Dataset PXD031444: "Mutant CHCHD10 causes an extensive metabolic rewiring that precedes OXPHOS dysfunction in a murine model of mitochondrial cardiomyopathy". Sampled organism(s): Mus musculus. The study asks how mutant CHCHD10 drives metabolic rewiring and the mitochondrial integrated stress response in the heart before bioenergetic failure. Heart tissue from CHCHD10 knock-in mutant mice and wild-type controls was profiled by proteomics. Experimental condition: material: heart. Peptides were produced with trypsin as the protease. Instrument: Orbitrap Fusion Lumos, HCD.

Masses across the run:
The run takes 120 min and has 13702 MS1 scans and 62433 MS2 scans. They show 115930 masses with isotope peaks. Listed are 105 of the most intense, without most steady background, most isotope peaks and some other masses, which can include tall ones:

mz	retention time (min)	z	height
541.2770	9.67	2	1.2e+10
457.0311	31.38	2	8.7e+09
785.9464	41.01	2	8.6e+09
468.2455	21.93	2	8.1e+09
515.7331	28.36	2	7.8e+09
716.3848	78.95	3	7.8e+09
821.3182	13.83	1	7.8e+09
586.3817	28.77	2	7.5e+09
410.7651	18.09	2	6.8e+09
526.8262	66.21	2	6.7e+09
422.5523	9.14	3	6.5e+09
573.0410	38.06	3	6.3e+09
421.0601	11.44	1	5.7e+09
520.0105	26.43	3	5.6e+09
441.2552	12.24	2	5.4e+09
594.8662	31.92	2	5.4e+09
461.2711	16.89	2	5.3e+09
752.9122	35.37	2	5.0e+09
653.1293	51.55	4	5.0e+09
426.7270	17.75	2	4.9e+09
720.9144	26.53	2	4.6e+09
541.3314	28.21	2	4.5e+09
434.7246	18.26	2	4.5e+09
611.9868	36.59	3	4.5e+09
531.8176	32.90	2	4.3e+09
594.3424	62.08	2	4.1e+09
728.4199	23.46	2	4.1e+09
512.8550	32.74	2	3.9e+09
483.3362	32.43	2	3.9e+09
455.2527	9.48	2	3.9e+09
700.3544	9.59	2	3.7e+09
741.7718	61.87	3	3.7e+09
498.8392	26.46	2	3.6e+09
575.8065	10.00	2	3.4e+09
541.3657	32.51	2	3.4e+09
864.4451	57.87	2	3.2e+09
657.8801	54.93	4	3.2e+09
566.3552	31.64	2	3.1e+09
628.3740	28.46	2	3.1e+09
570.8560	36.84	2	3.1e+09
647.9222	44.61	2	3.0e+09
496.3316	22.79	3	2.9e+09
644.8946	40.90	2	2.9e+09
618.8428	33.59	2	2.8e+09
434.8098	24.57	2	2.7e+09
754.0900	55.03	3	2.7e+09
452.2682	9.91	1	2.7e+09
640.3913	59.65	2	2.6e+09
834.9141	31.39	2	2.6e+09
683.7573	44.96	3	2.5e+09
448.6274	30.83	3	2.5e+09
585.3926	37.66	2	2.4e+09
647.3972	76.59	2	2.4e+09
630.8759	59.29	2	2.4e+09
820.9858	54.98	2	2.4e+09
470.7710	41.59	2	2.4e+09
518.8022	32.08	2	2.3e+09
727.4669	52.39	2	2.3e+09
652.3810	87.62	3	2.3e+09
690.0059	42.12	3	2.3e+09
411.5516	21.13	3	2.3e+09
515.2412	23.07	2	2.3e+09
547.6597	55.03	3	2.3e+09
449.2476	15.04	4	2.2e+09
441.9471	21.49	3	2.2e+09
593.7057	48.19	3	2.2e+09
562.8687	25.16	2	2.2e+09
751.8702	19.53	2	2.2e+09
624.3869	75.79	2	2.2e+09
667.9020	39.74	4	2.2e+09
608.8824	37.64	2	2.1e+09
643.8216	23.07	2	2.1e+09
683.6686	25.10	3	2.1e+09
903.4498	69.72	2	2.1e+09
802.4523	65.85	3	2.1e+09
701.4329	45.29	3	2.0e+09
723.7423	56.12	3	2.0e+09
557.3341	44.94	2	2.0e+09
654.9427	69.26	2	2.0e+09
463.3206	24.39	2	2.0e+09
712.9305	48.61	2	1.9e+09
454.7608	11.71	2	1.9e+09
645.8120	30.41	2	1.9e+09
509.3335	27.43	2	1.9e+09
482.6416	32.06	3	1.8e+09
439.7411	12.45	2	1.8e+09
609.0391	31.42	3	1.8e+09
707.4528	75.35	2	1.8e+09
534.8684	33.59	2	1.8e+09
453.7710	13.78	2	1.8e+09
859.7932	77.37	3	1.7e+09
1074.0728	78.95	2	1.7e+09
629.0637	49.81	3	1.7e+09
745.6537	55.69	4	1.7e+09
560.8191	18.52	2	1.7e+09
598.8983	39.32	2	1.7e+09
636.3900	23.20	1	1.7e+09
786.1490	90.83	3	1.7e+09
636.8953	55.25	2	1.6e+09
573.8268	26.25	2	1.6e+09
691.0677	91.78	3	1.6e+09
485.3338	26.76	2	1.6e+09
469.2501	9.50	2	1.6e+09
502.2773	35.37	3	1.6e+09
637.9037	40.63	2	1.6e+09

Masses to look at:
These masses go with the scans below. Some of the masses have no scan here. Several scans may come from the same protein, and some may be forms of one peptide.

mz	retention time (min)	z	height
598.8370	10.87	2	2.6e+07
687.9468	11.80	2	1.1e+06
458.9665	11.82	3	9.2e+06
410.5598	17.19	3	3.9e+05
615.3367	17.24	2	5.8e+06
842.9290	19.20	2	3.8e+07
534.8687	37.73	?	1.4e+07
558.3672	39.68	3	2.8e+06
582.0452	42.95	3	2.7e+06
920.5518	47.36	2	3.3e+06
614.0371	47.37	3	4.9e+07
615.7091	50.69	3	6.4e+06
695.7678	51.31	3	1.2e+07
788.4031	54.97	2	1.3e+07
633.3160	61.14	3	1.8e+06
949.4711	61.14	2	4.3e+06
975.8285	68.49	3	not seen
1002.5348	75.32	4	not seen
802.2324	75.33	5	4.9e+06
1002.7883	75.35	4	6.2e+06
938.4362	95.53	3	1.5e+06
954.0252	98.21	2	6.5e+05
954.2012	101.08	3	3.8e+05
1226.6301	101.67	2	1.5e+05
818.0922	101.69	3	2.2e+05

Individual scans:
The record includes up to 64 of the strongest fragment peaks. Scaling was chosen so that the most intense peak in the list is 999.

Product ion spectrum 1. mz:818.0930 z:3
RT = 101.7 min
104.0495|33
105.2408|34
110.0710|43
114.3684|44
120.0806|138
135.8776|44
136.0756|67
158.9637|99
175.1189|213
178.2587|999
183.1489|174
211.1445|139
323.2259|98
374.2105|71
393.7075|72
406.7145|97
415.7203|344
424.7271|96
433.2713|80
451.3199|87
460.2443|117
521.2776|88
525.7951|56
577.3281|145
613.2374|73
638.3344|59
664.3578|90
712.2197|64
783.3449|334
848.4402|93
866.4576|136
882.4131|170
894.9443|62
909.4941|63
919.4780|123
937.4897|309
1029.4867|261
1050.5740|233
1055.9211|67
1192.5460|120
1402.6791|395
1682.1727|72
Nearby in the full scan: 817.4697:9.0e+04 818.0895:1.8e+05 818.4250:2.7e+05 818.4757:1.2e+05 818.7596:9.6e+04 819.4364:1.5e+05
Proposed sequence: [TMTpro]-QSGSTTALPLYFVGLYC[Carbamidomethyl]DR, 0.99
Peak labels:
mz,ion
120.0806,imm. F
136.0756,imm. Y
175.1189,y(1)
183.1489,internal LP-CO
211.1445,internal LP
433.2713,b(1)
521.2776,internal PLYF
577.3281,b(3)
613.2374,y(4)
664.3578,b(4)
783.3449,y(6)
848.4402,b(6)-H2O
866.4576,b(6)
882.4131,y(7)
894.9443,y(15)++
909.4941,a(7)
919.4780,b(7)-H2O
937.4897,b(7)
1029.4867,y(8)
1050.5740,b(8)
1192.5460,y(9)
1402.6791,y(11)

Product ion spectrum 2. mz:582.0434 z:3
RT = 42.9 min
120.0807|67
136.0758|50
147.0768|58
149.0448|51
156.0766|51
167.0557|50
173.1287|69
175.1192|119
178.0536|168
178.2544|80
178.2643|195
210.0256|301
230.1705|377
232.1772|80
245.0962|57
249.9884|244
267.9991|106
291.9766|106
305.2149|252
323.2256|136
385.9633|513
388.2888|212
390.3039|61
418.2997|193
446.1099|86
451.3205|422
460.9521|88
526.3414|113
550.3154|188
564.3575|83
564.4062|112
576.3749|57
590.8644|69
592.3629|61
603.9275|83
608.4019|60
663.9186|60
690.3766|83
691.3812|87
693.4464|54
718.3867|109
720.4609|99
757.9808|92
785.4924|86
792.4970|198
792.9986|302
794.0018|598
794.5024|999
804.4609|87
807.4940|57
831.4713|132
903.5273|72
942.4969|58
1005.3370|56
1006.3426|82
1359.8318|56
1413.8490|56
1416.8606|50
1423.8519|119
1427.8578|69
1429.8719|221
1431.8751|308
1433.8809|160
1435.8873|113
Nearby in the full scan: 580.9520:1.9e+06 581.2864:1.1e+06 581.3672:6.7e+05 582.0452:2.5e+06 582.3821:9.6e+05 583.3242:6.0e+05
Proposed sequence: [TMTpro]-LSK[TMTpro]NELK[TMTpro], 0.90
Peak labels:
mz,ion
305.2149,intact tag
390.3039,a(1)
418.2997,b(1)
451.3205,y(1)
526.3414,b(4)++
564.4062,y(2)
576.3749,precursor-NH3+++
590.8644,b(5)++
663.9186,y(6)++
693.4464,y(3)
807.4940,y(4)

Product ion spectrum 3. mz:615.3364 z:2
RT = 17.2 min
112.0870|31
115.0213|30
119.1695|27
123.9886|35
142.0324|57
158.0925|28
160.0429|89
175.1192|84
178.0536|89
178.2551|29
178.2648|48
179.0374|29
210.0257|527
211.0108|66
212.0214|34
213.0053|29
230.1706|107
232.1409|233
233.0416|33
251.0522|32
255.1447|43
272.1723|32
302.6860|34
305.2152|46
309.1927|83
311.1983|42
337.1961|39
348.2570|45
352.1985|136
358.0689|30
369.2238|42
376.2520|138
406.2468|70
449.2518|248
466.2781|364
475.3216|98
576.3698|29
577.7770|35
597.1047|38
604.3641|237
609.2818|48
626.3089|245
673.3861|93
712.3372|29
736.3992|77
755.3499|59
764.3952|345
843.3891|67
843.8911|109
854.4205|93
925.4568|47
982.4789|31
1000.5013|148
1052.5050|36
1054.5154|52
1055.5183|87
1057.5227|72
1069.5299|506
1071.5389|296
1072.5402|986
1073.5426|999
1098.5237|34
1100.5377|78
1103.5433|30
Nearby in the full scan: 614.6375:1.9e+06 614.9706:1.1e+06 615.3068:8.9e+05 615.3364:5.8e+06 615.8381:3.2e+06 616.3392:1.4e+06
Proposed sequence: [TMTpro]-AVEC[Carbamidomethyl]PPPR, 0.99
Peak labels:
mz,ion
112.0870,imm. R-NH3
158.0925,y(1)-NH3
175.1192,y(1)
255.1447,y(2)-NH3
272.1723,y(2)
305.2152,intact tag
348.2570,a(1)
352.1985,y(3)-NH3
369.2238,y(3)
376.2520,b(1)
449.2518,y(4)-NH3
466.2781,y(4)
475.3216,b(2)
576.3698,a(3)
604.3641,b(3)
609.2818,y(5)-NH3
626.3089,y(5)
736.3992,a(4)
755.3499,y(6)
764.3952,b(4)
854.4205,y(7)

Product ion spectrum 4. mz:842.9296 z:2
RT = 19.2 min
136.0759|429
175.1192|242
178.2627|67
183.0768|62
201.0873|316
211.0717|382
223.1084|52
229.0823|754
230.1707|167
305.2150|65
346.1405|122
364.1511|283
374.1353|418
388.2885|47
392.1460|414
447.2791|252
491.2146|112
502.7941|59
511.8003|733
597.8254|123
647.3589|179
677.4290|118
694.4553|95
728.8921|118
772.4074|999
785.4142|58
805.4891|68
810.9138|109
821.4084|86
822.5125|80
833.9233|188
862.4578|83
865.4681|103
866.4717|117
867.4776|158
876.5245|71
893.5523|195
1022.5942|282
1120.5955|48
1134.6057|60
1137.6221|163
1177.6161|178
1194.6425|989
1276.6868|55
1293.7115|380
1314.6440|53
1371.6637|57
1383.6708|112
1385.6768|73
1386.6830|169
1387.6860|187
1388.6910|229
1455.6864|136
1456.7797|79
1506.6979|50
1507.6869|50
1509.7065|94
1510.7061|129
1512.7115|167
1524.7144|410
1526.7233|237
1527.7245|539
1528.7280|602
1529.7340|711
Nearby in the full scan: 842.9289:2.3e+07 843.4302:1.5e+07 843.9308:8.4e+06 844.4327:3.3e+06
Proposed sequence: unknown

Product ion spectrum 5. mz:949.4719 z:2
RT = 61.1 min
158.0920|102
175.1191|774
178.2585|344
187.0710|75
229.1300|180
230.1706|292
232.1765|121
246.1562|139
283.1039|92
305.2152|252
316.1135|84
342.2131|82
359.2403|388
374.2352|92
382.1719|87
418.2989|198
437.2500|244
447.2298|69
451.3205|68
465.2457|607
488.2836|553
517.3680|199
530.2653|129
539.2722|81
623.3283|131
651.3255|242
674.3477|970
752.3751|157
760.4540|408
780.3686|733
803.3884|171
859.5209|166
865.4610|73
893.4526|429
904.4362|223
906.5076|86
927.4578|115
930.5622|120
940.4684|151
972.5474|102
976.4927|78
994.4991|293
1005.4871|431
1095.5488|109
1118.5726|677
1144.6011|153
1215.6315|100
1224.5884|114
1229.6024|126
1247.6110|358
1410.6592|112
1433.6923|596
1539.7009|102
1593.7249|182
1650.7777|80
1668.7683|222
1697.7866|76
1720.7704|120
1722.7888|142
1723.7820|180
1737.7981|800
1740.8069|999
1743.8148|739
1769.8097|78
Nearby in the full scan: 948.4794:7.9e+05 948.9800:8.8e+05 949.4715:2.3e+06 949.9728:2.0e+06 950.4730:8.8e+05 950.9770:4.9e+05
Proposed sequence: [TMTpro]-C[Carbamidomethyl]WELTTEGEEIAR, 0.99
Peak labels:
mz,ion
158.0920,y(1)-NH3
175.1191,y(1)
187.0710,internal EG
229.1300,y(2)-NH3
246.1562,y(2)
305.2152,intact tag
316.1135,internal EGE
342.2131,y(3)-NH3
359.2403,y(3)
437.2500,a(1)
465.2457,b(1)
488.2836,y(4)
530.2653,internal WELT
623.3283,a(2)
651.3255,b(2)
674.3477,y(6)
752.3751,a(3)
780.3686,b(3)
803.3884,y(7)
865.4610,a(4)
893.4526,b(4)
904.4362,y(8)
940.4684,precursor-H2O++
976.4927,b(5)-H2O
994.4991,b(5)
1005.4871,y(9)
1095.5488,b(6)
1118.5726,y(10)
1224.5884,b(7)
1229.6024,y(11)-H2O
1247.6110,y(11)
1410.6592,b(9)
1433.6923,y(12)
1539.7009,b(10)

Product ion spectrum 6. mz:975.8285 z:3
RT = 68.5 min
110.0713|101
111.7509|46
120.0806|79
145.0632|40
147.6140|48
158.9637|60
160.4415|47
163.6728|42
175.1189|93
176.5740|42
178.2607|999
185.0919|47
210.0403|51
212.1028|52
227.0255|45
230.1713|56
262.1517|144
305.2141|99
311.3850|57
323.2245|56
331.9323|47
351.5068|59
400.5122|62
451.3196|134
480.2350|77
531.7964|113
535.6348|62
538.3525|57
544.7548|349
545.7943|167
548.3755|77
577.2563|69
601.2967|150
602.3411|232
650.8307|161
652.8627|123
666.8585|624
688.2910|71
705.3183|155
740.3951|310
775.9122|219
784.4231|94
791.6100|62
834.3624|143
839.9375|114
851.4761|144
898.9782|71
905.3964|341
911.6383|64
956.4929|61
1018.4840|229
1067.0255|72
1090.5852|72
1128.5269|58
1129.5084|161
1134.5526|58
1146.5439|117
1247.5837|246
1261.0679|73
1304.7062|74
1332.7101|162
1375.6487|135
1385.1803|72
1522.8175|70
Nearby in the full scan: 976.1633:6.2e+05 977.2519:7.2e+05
Proposed sequence: [TMTpro]-QRETEAALEFAQTQLAEQGEESR, 0.99
Peak labels:
mz,ion
120.0806,imm. F
175.1189,y(1)
262.1517,y(2)
305.2141,intact tag
545.7943,b(7)++
577.2563,y(5)
602.3411,b(8)++
666.8585,b(9)++
688.2910,y(6)-NH3
705.3183,y(6)
740.3951,b(10)++
775.9122,b(11)++
834.3624,y(7)
839.9375,b(12)++
905.3964,y(8)
1018.4840,y(9)
1090.5852,b(7)
1128.5269,y(10)-H2O
1129.5084,y(10)-NH3
1146.5439,y(10)
1247.5837,y(11)
1332.7101,b(9)
1375.6487,y(12)

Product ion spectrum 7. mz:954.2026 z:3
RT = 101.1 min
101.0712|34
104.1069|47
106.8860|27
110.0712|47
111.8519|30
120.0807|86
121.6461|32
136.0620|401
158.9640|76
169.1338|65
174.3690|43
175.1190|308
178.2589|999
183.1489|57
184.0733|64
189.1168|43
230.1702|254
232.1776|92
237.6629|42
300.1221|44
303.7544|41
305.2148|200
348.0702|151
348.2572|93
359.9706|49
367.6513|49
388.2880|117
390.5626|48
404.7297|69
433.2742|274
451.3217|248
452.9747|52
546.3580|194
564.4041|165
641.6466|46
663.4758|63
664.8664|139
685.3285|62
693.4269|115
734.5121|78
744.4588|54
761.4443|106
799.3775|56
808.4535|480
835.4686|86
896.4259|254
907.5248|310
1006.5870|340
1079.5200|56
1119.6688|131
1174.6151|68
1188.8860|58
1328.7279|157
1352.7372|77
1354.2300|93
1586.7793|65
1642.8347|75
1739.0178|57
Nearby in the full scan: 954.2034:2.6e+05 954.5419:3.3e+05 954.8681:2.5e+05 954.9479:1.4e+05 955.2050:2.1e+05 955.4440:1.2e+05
Proposed sequence: [TMTpro]-QLFDVVIVQADK[TMTpro]PNFFTDR, 0.99
Peak labels:
mz,ion
101.0712,imm. Q
120.0807,imm. F
175.1190,y(1)
305.2148,intact tag
433.2742,b(1)
546.3580,b(2)
664.8664,y(8)++
685.3285,y(5)
693.4269,b(3)
799.3775,y(6)
808.4535,b(4)
896.4259,y(7)
907.5248,b(5)
1006.5870,b(6)
1119.6688,b(7)
1328.7279,y(8)
1642.8347,y(11)

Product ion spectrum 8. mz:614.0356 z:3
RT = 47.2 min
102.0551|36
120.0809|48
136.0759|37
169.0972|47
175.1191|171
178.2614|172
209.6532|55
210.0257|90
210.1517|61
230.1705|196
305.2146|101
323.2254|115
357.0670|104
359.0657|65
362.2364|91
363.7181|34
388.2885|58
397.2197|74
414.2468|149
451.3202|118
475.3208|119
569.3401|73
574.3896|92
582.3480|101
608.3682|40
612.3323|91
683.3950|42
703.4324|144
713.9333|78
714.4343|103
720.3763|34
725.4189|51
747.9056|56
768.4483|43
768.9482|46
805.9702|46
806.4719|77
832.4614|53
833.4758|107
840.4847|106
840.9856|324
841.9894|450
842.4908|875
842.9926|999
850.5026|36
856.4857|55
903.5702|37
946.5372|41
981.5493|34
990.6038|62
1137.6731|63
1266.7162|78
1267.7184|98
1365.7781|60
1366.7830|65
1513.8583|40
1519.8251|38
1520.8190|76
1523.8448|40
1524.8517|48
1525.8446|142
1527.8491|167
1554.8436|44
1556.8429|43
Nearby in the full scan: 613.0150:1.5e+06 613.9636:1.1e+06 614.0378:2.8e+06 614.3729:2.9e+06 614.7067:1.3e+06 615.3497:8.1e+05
Proposed sequence: [TMTpro]-GIVEFSGK[TMTpro]PAAR, 0.99
Peak labels:
mz,ion
102.0551,imm. E
120.0809,imm. F
175.1191,y(1)
305.2146,intact tag
362.2364,b(1)
397.2197,y(4)-NH3
414.2468,y(4)
475.3208,b(2)
569.3401,y(8)++
574.3896,b(3)
683.3950,y(10)++
703.4324,b(4)
713.9333,b(8)++
714.4343,b(8)++ 13C
850.5026,b(5)
903.5702,y(6)
990.6038,y(7)
1137.6731,y(8)
1266.7162,y(9)
1267.7184,y(9) 13C
1365.7781,y(10)
1366.7830,y(10) 13C

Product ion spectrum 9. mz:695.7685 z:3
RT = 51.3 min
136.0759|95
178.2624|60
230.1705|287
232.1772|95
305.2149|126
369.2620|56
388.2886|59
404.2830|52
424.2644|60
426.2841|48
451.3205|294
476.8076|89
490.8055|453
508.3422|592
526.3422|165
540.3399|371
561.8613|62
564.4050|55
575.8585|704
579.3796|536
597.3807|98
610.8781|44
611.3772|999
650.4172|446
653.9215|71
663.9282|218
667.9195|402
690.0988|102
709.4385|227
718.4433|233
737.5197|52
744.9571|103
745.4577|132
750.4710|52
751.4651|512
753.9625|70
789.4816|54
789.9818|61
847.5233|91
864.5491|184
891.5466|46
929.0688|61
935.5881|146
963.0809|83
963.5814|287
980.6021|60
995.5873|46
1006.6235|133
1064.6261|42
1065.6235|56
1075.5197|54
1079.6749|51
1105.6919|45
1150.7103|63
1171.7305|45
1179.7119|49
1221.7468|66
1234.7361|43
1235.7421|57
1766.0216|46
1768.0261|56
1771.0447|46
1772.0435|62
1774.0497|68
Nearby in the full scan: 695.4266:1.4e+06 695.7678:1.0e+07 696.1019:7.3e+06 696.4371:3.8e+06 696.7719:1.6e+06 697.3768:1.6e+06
Proposed sequence: [TMTpro]-AK[TMTpro]AEAALTAAQK[TMTpro], 0.70; else [TMTpro]-AK[TMTpro]AEAALATAQK[TMTpro], 0.15
The peaks leave doubt about the order of one residue pair.
Peak labels for the first candidate:
mz,ion
305.2149,intact tag
451.3205,y(1)
540.3399,b(5)++
575.8585,b(6)++
579.3796,y(2)
650.4172,y(3)
690.0988,precursor-NH3+++
709.4385,b(9)-H2O++
718.4433,b(9)++
744.9571,b(10)-H2O++
745.4577,b(10)-H2O++ 13C
753.9625,b(10)++
935.5881,y(6)
1006.6235,y(7)
1079.6749,b(5)
1150.7103,b(6)

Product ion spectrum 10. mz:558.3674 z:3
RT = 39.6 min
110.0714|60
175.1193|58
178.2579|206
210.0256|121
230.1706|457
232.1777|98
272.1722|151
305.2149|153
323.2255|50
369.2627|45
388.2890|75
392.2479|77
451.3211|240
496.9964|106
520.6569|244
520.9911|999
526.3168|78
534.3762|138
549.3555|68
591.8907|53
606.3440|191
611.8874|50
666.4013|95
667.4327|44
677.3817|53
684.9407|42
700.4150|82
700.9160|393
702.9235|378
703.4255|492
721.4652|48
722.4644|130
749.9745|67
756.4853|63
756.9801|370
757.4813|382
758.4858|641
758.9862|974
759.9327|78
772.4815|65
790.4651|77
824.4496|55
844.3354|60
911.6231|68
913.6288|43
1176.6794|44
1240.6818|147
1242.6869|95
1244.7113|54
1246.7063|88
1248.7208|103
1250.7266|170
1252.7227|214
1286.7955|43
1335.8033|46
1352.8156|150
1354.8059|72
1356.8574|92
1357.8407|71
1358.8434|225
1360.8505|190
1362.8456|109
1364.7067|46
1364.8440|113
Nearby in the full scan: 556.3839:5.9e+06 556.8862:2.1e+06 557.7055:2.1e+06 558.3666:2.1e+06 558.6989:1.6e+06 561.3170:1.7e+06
Proposed sequence: [TMTpro]-SVDALK[TMTpro]K[TMTpro], 0.90
Peak labels:
mz,ion
305.2149,intact tag
392.2479,b(1)
451.3211,y(1)
534.3762,y(4)++
591.8907,y(5)++
606.3440,b(3)
611.8874,b(6)++
677.3817,b(4)
790.4651,b(5)

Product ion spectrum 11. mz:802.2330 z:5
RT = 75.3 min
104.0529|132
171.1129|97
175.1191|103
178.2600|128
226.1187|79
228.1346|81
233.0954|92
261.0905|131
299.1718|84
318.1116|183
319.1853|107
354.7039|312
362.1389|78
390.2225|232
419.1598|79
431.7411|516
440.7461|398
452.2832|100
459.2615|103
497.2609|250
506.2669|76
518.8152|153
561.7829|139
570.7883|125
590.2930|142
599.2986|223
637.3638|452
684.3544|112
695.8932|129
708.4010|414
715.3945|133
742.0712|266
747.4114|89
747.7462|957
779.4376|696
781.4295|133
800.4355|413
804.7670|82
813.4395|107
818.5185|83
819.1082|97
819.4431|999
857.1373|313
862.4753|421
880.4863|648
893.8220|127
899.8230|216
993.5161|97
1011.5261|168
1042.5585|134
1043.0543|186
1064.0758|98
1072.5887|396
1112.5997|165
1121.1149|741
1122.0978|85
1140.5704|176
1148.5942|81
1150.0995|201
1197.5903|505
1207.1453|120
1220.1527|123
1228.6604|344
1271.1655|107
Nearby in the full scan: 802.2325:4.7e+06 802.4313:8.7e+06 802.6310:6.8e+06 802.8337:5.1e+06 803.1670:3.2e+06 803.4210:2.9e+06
Proposed sequence: [TMTpro]-FGQAATMEGIGAIGGTPPAFNRPAPGAEFAPNK[TMTpro]R, 0.99
Peak labels:
mz,ion
104.0529,imm. M
171.1129,internal GI
175.1191,y(1)
226.1187,internal APG
228.1346,internal GIG
233.0954,internal TM
261.0905,internal ME
299.1718,internal GIGA
318.1116,internal MEG
362.1389,internal TME
419.1598,internal TMEG
452.2832,b(1)
518.8152,y(6)++
637.3638,b(3)
695.8932,y(10)++
708.4010,b(4)
715.3945,y(17)+++
747.7462,y(18)+++
779.4376,b(5)
781.4295,y(19)+++
800.4355,y(20)+++
818.5185,y(4)
819.4431,y(21)+++
857.1373,y(22)+++
862.4753,b(6)-H2O
880.4863,b(6)
899.8230,y(24)+++
993.5161,b(7)-H2O
1011.5261,b(7)
1064.0758,y(17)-NH3++
1072.5887,y(17)++
1112.5997,y(18)-NH3++
1121.1149,y(18)++
1140.5704,b(8)
1197.5903,b(9)
1220.1527,y(21)-NH3++
1228.6604,y(21)++

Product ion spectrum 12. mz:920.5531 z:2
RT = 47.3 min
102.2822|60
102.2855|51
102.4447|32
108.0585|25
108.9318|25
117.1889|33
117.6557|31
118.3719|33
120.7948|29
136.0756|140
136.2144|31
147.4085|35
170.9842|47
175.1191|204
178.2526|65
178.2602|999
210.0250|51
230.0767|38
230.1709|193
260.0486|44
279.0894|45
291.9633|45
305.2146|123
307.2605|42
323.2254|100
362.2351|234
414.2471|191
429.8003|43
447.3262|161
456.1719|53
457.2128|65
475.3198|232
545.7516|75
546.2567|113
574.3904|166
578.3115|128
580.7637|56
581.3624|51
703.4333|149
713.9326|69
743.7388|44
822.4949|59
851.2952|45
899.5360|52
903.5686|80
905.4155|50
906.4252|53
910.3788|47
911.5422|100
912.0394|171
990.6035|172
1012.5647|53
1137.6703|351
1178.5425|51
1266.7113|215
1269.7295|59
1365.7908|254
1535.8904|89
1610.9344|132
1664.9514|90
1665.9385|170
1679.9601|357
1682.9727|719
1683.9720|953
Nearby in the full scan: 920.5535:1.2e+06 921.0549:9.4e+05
Same neutral mass as scan 8, at another charge and at about the same time. Recurring here: scan 8's b(8)++, y(1), y(4), y(6), y(7), y(8), y(9) and y(10).
Proposed sequence: [TMTpro]-GIVEFSGK[TMTpro]PAAR, 0.99
Peak labels:
mz,ion
175.1191,y(1)
305.2146,intact tag
362.2351,b(1)
414.2471,y(4)
447.3262,a(2)
475.3198,b(2)
574.3904,b(3)
703.4333,b(4)
713.9326,b(8)++
903.5686,y(6)
911.5422,precursor-H2O++
912.0394,precursor-NH3++
990.6035,y(7)
1137.6703,y(8)
1266.7113,y(9)
1365.7908,y(10)

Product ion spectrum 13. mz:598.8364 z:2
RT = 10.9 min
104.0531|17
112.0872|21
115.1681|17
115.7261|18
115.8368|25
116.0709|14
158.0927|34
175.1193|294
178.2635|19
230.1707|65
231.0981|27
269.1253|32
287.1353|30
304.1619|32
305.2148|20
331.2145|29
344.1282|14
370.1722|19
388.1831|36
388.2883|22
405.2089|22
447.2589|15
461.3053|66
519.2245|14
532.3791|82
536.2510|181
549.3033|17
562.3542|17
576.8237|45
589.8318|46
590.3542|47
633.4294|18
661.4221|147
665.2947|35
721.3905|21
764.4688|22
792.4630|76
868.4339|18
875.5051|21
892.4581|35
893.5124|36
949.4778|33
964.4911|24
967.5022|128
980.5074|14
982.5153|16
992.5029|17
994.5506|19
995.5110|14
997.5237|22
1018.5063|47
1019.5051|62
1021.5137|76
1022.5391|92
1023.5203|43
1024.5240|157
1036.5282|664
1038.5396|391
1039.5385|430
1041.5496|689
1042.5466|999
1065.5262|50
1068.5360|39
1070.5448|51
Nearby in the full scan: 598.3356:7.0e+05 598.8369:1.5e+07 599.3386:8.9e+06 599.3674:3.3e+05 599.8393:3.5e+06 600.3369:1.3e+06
Proposed sequence: [Acetyl]-M[Oxidation]AK[TMTpro]VTER, 0.35
Peak labels:
mz,ion
104.0531,imm. M
112.0872,imm. R-NH3
158.0927,y(1)-NH3
175.1193,y(1)
287.1353,y(2)-NH3
304.1619,y(2)
305.2148,intact tag
388.1831,y(3)-NH3
405.2089,y(3)
447.2589,b(5)++
589.8318,precursor-H2O++
764.4688,a(4)
792.4630,b(4)
875.5051,b(5)-H2O
893.5124,b(5)

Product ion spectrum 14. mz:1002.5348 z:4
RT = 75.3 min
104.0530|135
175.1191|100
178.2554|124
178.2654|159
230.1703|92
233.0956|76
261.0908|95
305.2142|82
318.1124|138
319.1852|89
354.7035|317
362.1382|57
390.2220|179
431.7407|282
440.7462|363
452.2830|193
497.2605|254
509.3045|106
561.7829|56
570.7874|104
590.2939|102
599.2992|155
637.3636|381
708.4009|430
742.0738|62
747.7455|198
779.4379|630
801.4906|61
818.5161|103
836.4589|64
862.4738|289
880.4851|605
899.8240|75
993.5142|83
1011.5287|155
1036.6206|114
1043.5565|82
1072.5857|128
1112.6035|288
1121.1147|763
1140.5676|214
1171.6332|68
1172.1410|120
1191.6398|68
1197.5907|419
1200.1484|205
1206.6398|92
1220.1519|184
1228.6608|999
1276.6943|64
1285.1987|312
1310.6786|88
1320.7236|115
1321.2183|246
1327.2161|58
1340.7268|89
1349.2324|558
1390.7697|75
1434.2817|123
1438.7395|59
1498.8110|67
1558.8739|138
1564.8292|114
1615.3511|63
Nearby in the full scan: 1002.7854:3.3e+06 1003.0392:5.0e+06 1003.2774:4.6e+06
The same neutral mass as scan 11, in a different charge state and at about the same time. Recurring here: scan 11's b(9), y(1), y(4), y(17)++, y(18)++, y(18)+++, y(21)++ and y(24)+++.
Proposed sequence: [TMTpro]-FGQAATMEGIGAIGGTPPAFNRPAPGAEFAPNK[TMTpro]R, 0.99
Peak labels:
mz,ion
104.0530,imm. M
175.1191,y(1)
233.0956,internal TM
261.0908,internal ME
305.2142,intact tag
318.1124,internal MEG
362.1382,internal TME
452.2830,b(1)
509.3045,b(2)
637.3636,b(3)
708.4009,b(4)
747.7455,y(18)+++
779.4379,b(5)
801.4906,y(4)-NH3
818.5161,y(4)
862.4738,b(6)-H2O
880.4851,b(6)
899.8240,y(24)+++
993.5142,b(7)-H2O
1011.5287,b(7)
1036.6206,y(6)
1072.5857,y(17)++
1112.6035,y(18)-NH3++
1121.1147,y(18)++
1140.5676,b(8)
1171.6332,y(19)++
1172.1410,y(19)++ 13C
1191.6398,y(20)-NH3++
1197.5907,b(9)
1200.1484,y(20)++
1220.1519,y(21)-NH3++
1228.6608,y(21)++
1276.6943,y(9)-NH3
1285.1987,y(22)++
1310.6786,b(10)
1320.7236,y(23)++
1321.2183,y(23)++ 13C
1340.7268,y(24)-NH3++
1349.2324,y(24)++
1390.7697,y(10)
1434.2817,y(26)++
1438.7395,b(12)
1498.8110,y(27)++
1558.8739,y(12)

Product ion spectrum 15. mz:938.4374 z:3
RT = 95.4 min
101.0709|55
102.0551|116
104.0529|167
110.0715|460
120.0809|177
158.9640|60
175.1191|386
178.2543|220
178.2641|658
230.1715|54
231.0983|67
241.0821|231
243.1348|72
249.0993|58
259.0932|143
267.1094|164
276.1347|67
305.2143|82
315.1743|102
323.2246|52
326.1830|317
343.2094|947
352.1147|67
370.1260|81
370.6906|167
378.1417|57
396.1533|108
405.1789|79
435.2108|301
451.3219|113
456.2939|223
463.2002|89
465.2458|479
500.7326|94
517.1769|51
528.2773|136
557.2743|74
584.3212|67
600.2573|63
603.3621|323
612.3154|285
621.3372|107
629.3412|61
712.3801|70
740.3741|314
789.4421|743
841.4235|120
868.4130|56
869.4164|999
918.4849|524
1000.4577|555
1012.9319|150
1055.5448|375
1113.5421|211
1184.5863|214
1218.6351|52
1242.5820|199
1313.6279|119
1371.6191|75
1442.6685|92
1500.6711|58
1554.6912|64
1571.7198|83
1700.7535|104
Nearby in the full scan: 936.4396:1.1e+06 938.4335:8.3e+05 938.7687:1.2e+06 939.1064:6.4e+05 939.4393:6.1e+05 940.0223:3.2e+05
Proposed sequence: [TMTpro]-C[Carbamidomethyl]FQEMLEEEEEHEWFIPAR, 0.99
Peak labels:
mz,ion
101.0709,imm. Q
102.0551,imm. E
104.0529,imm. M
110.0715,imm. H
120.0809,imm. F
175.1191,y(1)
231.0983,internal EE-CO
241.0821,internal EE-H2O
243.1348,internal LE
249.0993,internal EH-H2O
259.0932,internal EE
267.1094,internal EH
276.1347,internal FQ
305.2143,intact tag
326.1830,y(3)-NH3
343.2094,y(3)
378.1417,internal EEH-H2O
396.1533,internal EEH
405.1789,internal FQE
456.2939,y(4)
463.2002,internal EWF
465.2458,b(1)
517.1769,internal EEEE
528.2773,y(8)++
584.3212,a(2)
600.2573,internal HEWF
603.3621,y(5)
612.3154,b(2)
712.3801,a(3)
740.3741,b(3)
789.4421,y(6)
841.4235,a(4)
869.4164,b(4)
918.4849,y(7)
1000.4577,b(5)
1012.9319,b(13)++
1055.5448,y(8)
1113.5421,b(6)
1184.5863,y(9)
1242.5820,b(7)
1313.6279,y(10)
1371.6191,b(8)
1442.6685,y(11)
1500.6711,b(9)
1554.6912,y(12)-NH3
1571.7198,y(12)
1700.7535,y(13)

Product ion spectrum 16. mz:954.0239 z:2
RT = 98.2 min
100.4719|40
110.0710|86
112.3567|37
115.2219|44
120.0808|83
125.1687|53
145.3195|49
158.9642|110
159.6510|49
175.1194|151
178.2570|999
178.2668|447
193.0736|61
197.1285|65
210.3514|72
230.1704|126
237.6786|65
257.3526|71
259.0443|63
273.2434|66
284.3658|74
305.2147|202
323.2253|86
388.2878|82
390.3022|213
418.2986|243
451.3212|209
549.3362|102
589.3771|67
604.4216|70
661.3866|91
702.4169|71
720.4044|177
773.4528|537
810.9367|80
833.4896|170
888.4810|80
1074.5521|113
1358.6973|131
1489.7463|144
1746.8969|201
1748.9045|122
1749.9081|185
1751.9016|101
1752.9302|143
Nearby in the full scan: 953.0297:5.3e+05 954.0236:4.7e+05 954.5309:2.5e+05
Proposed sequence: [TMTpro]-IMGNIWDASLVVER, 0.99
Peak labels:
mz,ion
175.1194,y(1)
305.2147,intact tag
390.3022,a(1)
418.2986,b(1)
549.3362,b(2)
702.4169,y(6)
720.4044,b(4)
773.4528,y(7)
833.4896,b(5)
888.4810,y(8)
1074.5521,y(9)
1358.6973,y(12)
1489.7463,y(13)

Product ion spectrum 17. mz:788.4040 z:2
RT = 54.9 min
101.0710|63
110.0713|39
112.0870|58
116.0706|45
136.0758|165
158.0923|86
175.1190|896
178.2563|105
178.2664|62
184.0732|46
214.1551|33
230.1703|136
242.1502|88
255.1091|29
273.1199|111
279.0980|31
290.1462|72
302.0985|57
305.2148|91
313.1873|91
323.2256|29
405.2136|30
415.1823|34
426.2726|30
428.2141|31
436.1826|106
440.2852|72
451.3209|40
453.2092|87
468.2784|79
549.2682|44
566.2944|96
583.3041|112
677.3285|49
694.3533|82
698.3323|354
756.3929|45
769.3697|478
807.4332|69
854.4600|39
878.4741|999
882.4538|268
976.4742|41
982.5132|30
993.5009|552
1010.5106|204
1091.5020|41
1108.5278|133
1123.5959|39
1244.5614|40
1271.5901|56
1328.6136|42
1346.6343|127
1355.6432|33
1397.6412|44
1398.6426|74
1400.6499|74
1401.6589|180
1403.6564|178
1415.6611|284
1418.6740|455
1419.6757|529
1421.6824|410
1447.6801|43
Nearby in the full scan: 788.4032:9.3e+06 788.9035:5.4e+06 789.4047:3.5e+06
Proposed sequence: [TMTpro]-YDDAIQLYDR, 0.99
Peak labels:
mz,ion
101.0710,imm. Q
112.0870,imm. R-NH3
136.0758,imm. Y
158.0923,y(1)-NH3
175.1190,y(1)
214.1551,internal IQ-CO
242.1502,internal IQ
273.1199,y(2)-NH3
279.0980,internal YD
290.1462,y(2)
302.0985,internal DDA
305.2148,intact tag
313.1873,internal AIQ
405.2136,internal QLY
415.1823,internal DDAI
426.2726,internal AIQL
428.2141,internal DAIQ
436.1826,y(3)-NH3
440.2852,a(1)
453.2092,y(3)
468.2784,b(1)
549.2682,y(4)-NH3
566.2944,y(4)
583.3041,b(2)
677.3285,y(5)-NH3
694.3533,y(5)
698.3323,b(3)
769.3697,b(4)
807.4332,y(6)
854.4600,a(5)
878.4741,y(7)
882.4538,b(5)
976.4742,y(8)-NH3
982.5132,a(6)
993.5009,y(8)
1010.5106,b(6)
1091.5020,y(9)-NH3
1108.5278,y(9)
1123.5959,b(7)

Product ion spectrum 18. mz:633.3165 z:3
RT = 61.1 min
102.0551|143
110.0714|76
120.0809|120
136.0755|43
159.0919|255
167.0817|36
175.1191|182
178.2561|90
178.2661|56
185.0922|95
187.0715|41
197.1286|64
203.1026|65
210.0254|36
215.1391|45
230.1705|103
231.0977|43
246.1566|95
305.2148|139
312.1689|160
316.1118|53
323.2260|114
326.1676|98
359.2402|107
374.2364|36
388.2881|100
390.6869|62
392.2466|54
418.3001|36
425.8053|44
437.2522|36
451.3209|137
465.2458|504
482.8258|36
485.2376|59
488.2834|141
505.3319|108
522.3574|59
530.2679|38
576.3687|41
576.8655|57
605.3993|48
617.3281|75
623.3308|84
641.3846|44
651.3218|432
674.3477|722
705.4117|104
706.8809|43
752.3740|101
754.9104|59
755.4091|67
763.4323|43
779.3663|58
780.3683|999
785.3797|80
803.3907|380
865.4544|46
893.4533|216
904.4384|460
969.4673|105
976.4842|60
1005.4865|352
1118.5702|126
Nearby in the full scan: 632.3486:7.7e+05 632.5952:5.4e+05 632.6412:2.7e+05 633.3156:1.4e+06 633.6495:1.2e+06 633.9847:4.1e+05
Same neutral mass as scan 5, in a different charge state and at about the same time. Recurring here: scan 5's y(2), y(3), y(4), y(6), y(7), y(8), y(9) and y(10).
Proposed sequence: [TMTpro]-C[Carbamidomethyl]WELTTEGEEIAR, 0.99
Peak labels:
mz,ion
102.0551,imm. E
159.0919,imm. W
175.1191,y(1)
185.0922,internal TT-H2O
187.0715,internal EG
197.1286,internal LT-H2O
203.1026,internal TT
215.1391,internal LT
231.0977,internal TE
246.1566,y(2)
305.2148,intact tag
316.1118,internal EGE
359.2402,y(3)
437.2522,a(1)
465.2458,b(1)
488.2834,y(4)
617.3281,y(5)
623.3308,a(2)
651.3218,b(2)
674.3477,y(6)
752.3740,a(3)
780.3683,b(3)
785.3797,y(7)-H2O
803.3907,y(7)
865.4544,a(4)
893.4533,b(4)
904.4384,y(8)
976.4842,b(5)-H2O
1005.4865,y(9)
1118.5702,y(10)

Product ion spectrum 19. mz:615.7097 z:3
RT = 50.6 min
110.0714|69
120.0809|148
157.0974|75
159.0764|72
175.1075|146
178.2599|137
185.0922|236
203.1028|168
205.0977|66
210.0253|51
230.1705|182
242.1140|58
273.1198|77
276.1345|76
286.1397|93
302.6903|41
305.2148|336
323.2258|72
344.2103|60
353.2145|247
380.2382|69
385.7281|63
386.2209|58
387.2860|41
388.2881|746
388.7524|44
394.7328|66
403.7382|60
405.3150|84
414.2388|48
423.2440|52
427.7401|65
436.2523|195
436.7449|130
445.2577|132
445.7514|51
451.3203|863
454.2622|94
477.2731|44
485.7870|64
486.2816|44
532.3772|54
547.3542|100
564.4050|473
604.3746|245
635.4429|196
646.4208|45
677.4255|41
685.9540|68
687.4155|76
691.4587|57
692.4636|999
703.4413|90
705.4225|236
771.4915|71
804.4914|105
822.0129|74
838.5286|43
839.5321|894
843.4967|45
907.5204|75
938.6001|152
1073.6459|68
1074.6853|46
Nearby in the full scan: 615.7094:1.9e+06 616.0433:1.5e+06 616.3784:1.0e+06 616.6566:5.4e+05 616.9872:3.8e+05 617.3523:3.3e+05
Proposed sequence: TTTGNK[TMTpro]VFGALK[TMTpro], 0.99
Peak labels:
mz,ion
120.0809,imm. F
159.0764,internal TG
175.1075,a(2)
185.0922,b(2)-H2O
203.1028,b(2)
205.0977,internal FG
273.1198,internal TGN
276.1345,internal FGA
286.1397,b(3)-H2O
305.2148,intact tag
445.2577,b(6)-H2O++
445.7514,b(6)-NH3++
451.3203,y(1)
454.2622,b(6)++
532.3772,internal K[TMTpro]V
547.3542,internal NK[TMTpro]
564.4050,y(2)
604.3746,internal GNK[TMTpro]
635.4429,y(3)
646.4208,internal NK[TMTpro]V
685.9540,y(7)++
692.4636,y(4)
703.4413,internal GNK[TMTpro]V
705.4225,internal TGNK[TMTpro]
771.4915,y(9)++
822.0129,y(10)++
839.5321,y(5)
907.5204,b(6)
938.6001,y(6)

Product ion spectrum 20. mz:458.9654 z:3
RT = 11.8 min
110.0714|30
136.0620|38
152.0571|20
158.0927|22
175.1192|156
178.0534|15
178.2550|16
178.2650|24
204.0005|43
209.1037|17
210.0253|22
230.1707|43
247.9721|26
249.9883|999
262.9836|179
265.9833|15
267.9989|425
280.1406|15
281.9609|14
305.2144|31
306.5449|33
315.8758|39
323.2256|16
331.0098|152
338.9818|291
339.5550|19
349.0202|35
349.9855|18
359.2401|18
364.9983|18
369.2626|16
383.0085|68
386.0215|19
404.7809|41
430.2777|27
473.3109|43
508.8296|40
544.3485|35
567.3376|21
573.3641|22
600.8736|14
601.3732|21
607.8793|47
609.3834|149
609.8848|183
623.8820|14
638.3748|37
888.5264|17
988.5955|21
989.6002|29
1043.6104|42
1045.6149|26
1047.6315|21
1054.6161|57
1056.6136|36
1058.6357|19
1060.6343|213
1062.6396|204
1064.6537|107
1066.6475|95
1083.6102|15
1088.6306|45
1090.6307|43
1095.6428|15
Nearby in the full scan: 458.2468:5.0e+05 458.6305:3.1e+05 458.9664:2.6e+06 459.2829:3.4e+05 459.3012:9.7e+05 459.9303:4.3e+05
Proposed sequence: [TMTpro]-K[TMTpro]AHAAIR, 0.90
Peak labels:
mz,ion
110.0714,imm. H
158.0927,y(1)-NH3
175.1192,y(1)
305.2144,intact tag
359.2401,y(3)
369.2626,b(1)++
404.7809,b(2)++
430.2777,y(4)
473.3109,b(3)++
508.8296,b(4)++
544.3485,b(5)++
567.3376,y(5)
638.3748,y(6)

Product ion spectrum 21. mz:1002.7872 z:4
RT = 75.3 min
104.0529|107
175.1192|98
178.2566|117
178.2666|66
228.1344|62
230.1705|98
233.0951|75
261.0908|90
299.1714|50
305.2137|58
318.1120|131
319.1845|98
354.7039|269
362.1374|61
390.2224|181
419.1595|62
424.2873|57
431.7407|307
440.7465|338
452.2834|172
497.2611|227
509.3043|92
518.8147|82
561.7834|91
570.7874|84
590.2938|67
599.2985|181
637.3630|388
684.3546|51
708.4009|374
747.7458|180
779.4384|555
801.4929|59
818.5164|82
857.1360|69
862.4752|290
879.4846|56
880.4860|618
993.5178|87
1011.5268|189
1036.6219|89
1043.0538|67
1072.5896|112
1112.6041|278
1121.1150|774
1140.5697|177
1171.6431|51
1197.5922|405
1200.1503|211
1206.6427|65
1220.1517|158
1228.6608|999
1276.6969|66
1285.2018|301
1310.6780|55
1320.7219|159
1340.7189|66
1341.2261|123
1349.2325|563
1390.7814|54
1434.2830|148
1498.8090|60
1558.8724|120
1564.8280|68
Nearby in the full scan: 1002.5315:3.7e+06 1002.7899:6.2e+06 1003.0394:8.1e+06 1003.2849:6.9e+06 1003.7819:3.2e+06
Proposed sequence: [TMTpro]-FGQAATMEGIGAIGGTPPAFNRPAPGAEFAPNK[TMTpro]R at M+1, 0.90
Peak labels:
mz,ion
104.0529,imm. M
175.1192,y(1)
228.1344,internal GIG
233.0951,internal TM
261.0908,internal ME
299.1714,internal GIGA
305.2137,intact tag
318.1120,internal MEG
362.1374,internal TME
419.1595,internal TMEG
424.2873,a(1)
452.2834,b(1)
509.3043,b(2)
518.8147,y(6)++
637.3630,b(3)
708.4009,b(4)
747.7458,y(18)+++
779.4384,b(5)
801.4929,y(4)-NH3
818.5164,y(4)
857.1360,y(22)+++
862.4752,b(6)-H2O
880.4860,b(6)
993.5178,b(7)-H2O
1011.5268,b(7)
1036.6219,y(6)
1072.5896,y(17)++
1112.6041,y(18)-NH3++
1121.1150,y(18)++
1140.5697,b(8)
1171.6431,y(19)++
1197.5922,b(9)
1200.1503,y(20)++
1220.1517,y(21)-NH3++
1228.6608,y(21)++
1276.6969,y(9)-NH3
1285.2018,y(22)++
1310.6780,b(10)
1320.7219,y(23)++
1340.7189,y(24)-NH3++
1341.2261,y(24)-NH3++ 13C
1349.2325,y(24)++
1390.7814,y(10)
1434.2830,y(26)++
1498.8090,y(27)++
1558.8724,y(12)

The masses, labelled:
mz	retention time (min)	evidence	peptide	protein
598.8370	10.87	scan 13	[Acetyl]-M[Oxidation]AK[TMTpro]VTER (only a guess)	Emc2, if the peptide is right
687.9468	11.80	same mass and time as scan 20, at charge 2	[TMTpro]-K[TMTpro]AHAAIR	Rpl5
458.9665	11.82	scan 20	[TMTpro]-K[TMTpro]AHAAIR	Rpl5
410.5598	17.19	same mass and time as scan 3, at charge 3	[TMTpro]-AVEC[Carbamidomethyl]PPPR	Kars1
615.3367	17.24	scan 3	[TMTpro]-AVEC[Carbamidomethyl]PPPR	Kars1
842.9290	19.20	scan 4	unknown	-
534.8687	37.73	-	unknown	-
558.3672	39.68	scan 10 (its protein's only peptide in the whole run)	[TMTpro]-SVDALK[TMTpro]K[TMTpro]	Prpf6 (rests on one peptide)
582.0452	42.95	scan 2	[TMTpro]-LSK[TMTpro]NELK[TMTpro]	Kars1
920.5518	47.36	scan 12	[TMTpro]-GIVEFSGK[TMTpro]PAAR	Nono
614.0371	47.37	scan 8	[TMTpro]-GIVEFSGK[TMTpro]PAAR	Nono
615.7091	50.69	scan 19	TTTGNK[TMTpro]VFGALK[TMTpro]	Rpl5
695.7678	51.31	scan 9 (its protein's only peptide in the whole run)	[TMTpro]-AK[TMTpro]AEAALTAAQK[TMTpro] (uncertain)	Jph3, if the peptide is right (rests on one peptide)
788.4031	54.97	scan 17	[TMTpro]-YDDAIQLYDR	Emc2
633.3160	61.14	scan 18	[TMTpro]-C[Carbamidomethyl]WELTTEGEEIAR	Farsa
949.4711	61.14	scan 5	[TMTpro]-C[Carbamidomethyl]WELTTEGEEIAR	Farsa
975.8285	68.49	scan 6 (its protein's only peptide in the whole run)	[TMTpro]-QRETEAALEFAQTQLAEQGEESR	Gid8 (rests on one peptide)
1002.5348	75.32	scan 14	[TMTpro]-FGQAATMEGIGAIGGTPPAFNRPAPGAEFAPNK[TMTpro]R	Nono
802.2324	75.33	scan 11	[TMTpro]-FGQAATMEGIGAIGGTPPAFNRPAPGAEFAPNK[TMTpro]R	Nono
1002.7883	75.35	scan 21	[TMTpro]-FGQAATMEGIGAIGGTPPAFNRPAPGAEFAPNK[TMTpro]R at M+1	Nono
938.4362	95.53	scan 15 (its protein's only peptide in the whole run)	[TMTpro]-C[Carbamidomethyl]FQEMLEEEEEHEWFIPAR	Paip2 (rests on one peptide)
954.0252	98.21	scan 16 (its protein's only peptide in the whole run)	[TMTpro]-IMGNIWDASLVVER	Nup155 (rests on one peptide)
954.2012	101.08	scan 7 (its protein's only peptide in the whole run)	[TMTpro]-QLFDVVIVQADK[TMTpro]PNFFTDR	Nt5dc2 (rests on one peptide)
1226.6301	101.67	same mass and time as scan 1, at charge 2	[TMTpro]-QSGSTTALPLYFVGLYC[Carbamidomethyl]DR	Mrpl44
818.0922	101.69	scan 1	[TMTpro]-QSGSTTALPLYFVGLYC[Carbamidomethyl]DR	Mrpl44

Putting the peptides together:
- Scans 2 and 3: 2 peptides of Lysine--tRNA ligase (Kars1, Q99MN1). These scans cover residues 17-23 and 429-436 of its 595 residues.
- Scans 8, 11, 12, 14 and 21: 2 peptides of Non-POU domain-containing octamer-binding protein (Nono, Q99K48). These scans cover residues 193-204 and 437-470 of its 473 residues.
- Scans 19 and 20: 2 peptides of Large ribosomal subunit protein uL18 (Rpl5, P47962). These scans cover residues 153-164 and 242-248 of its 297 residues.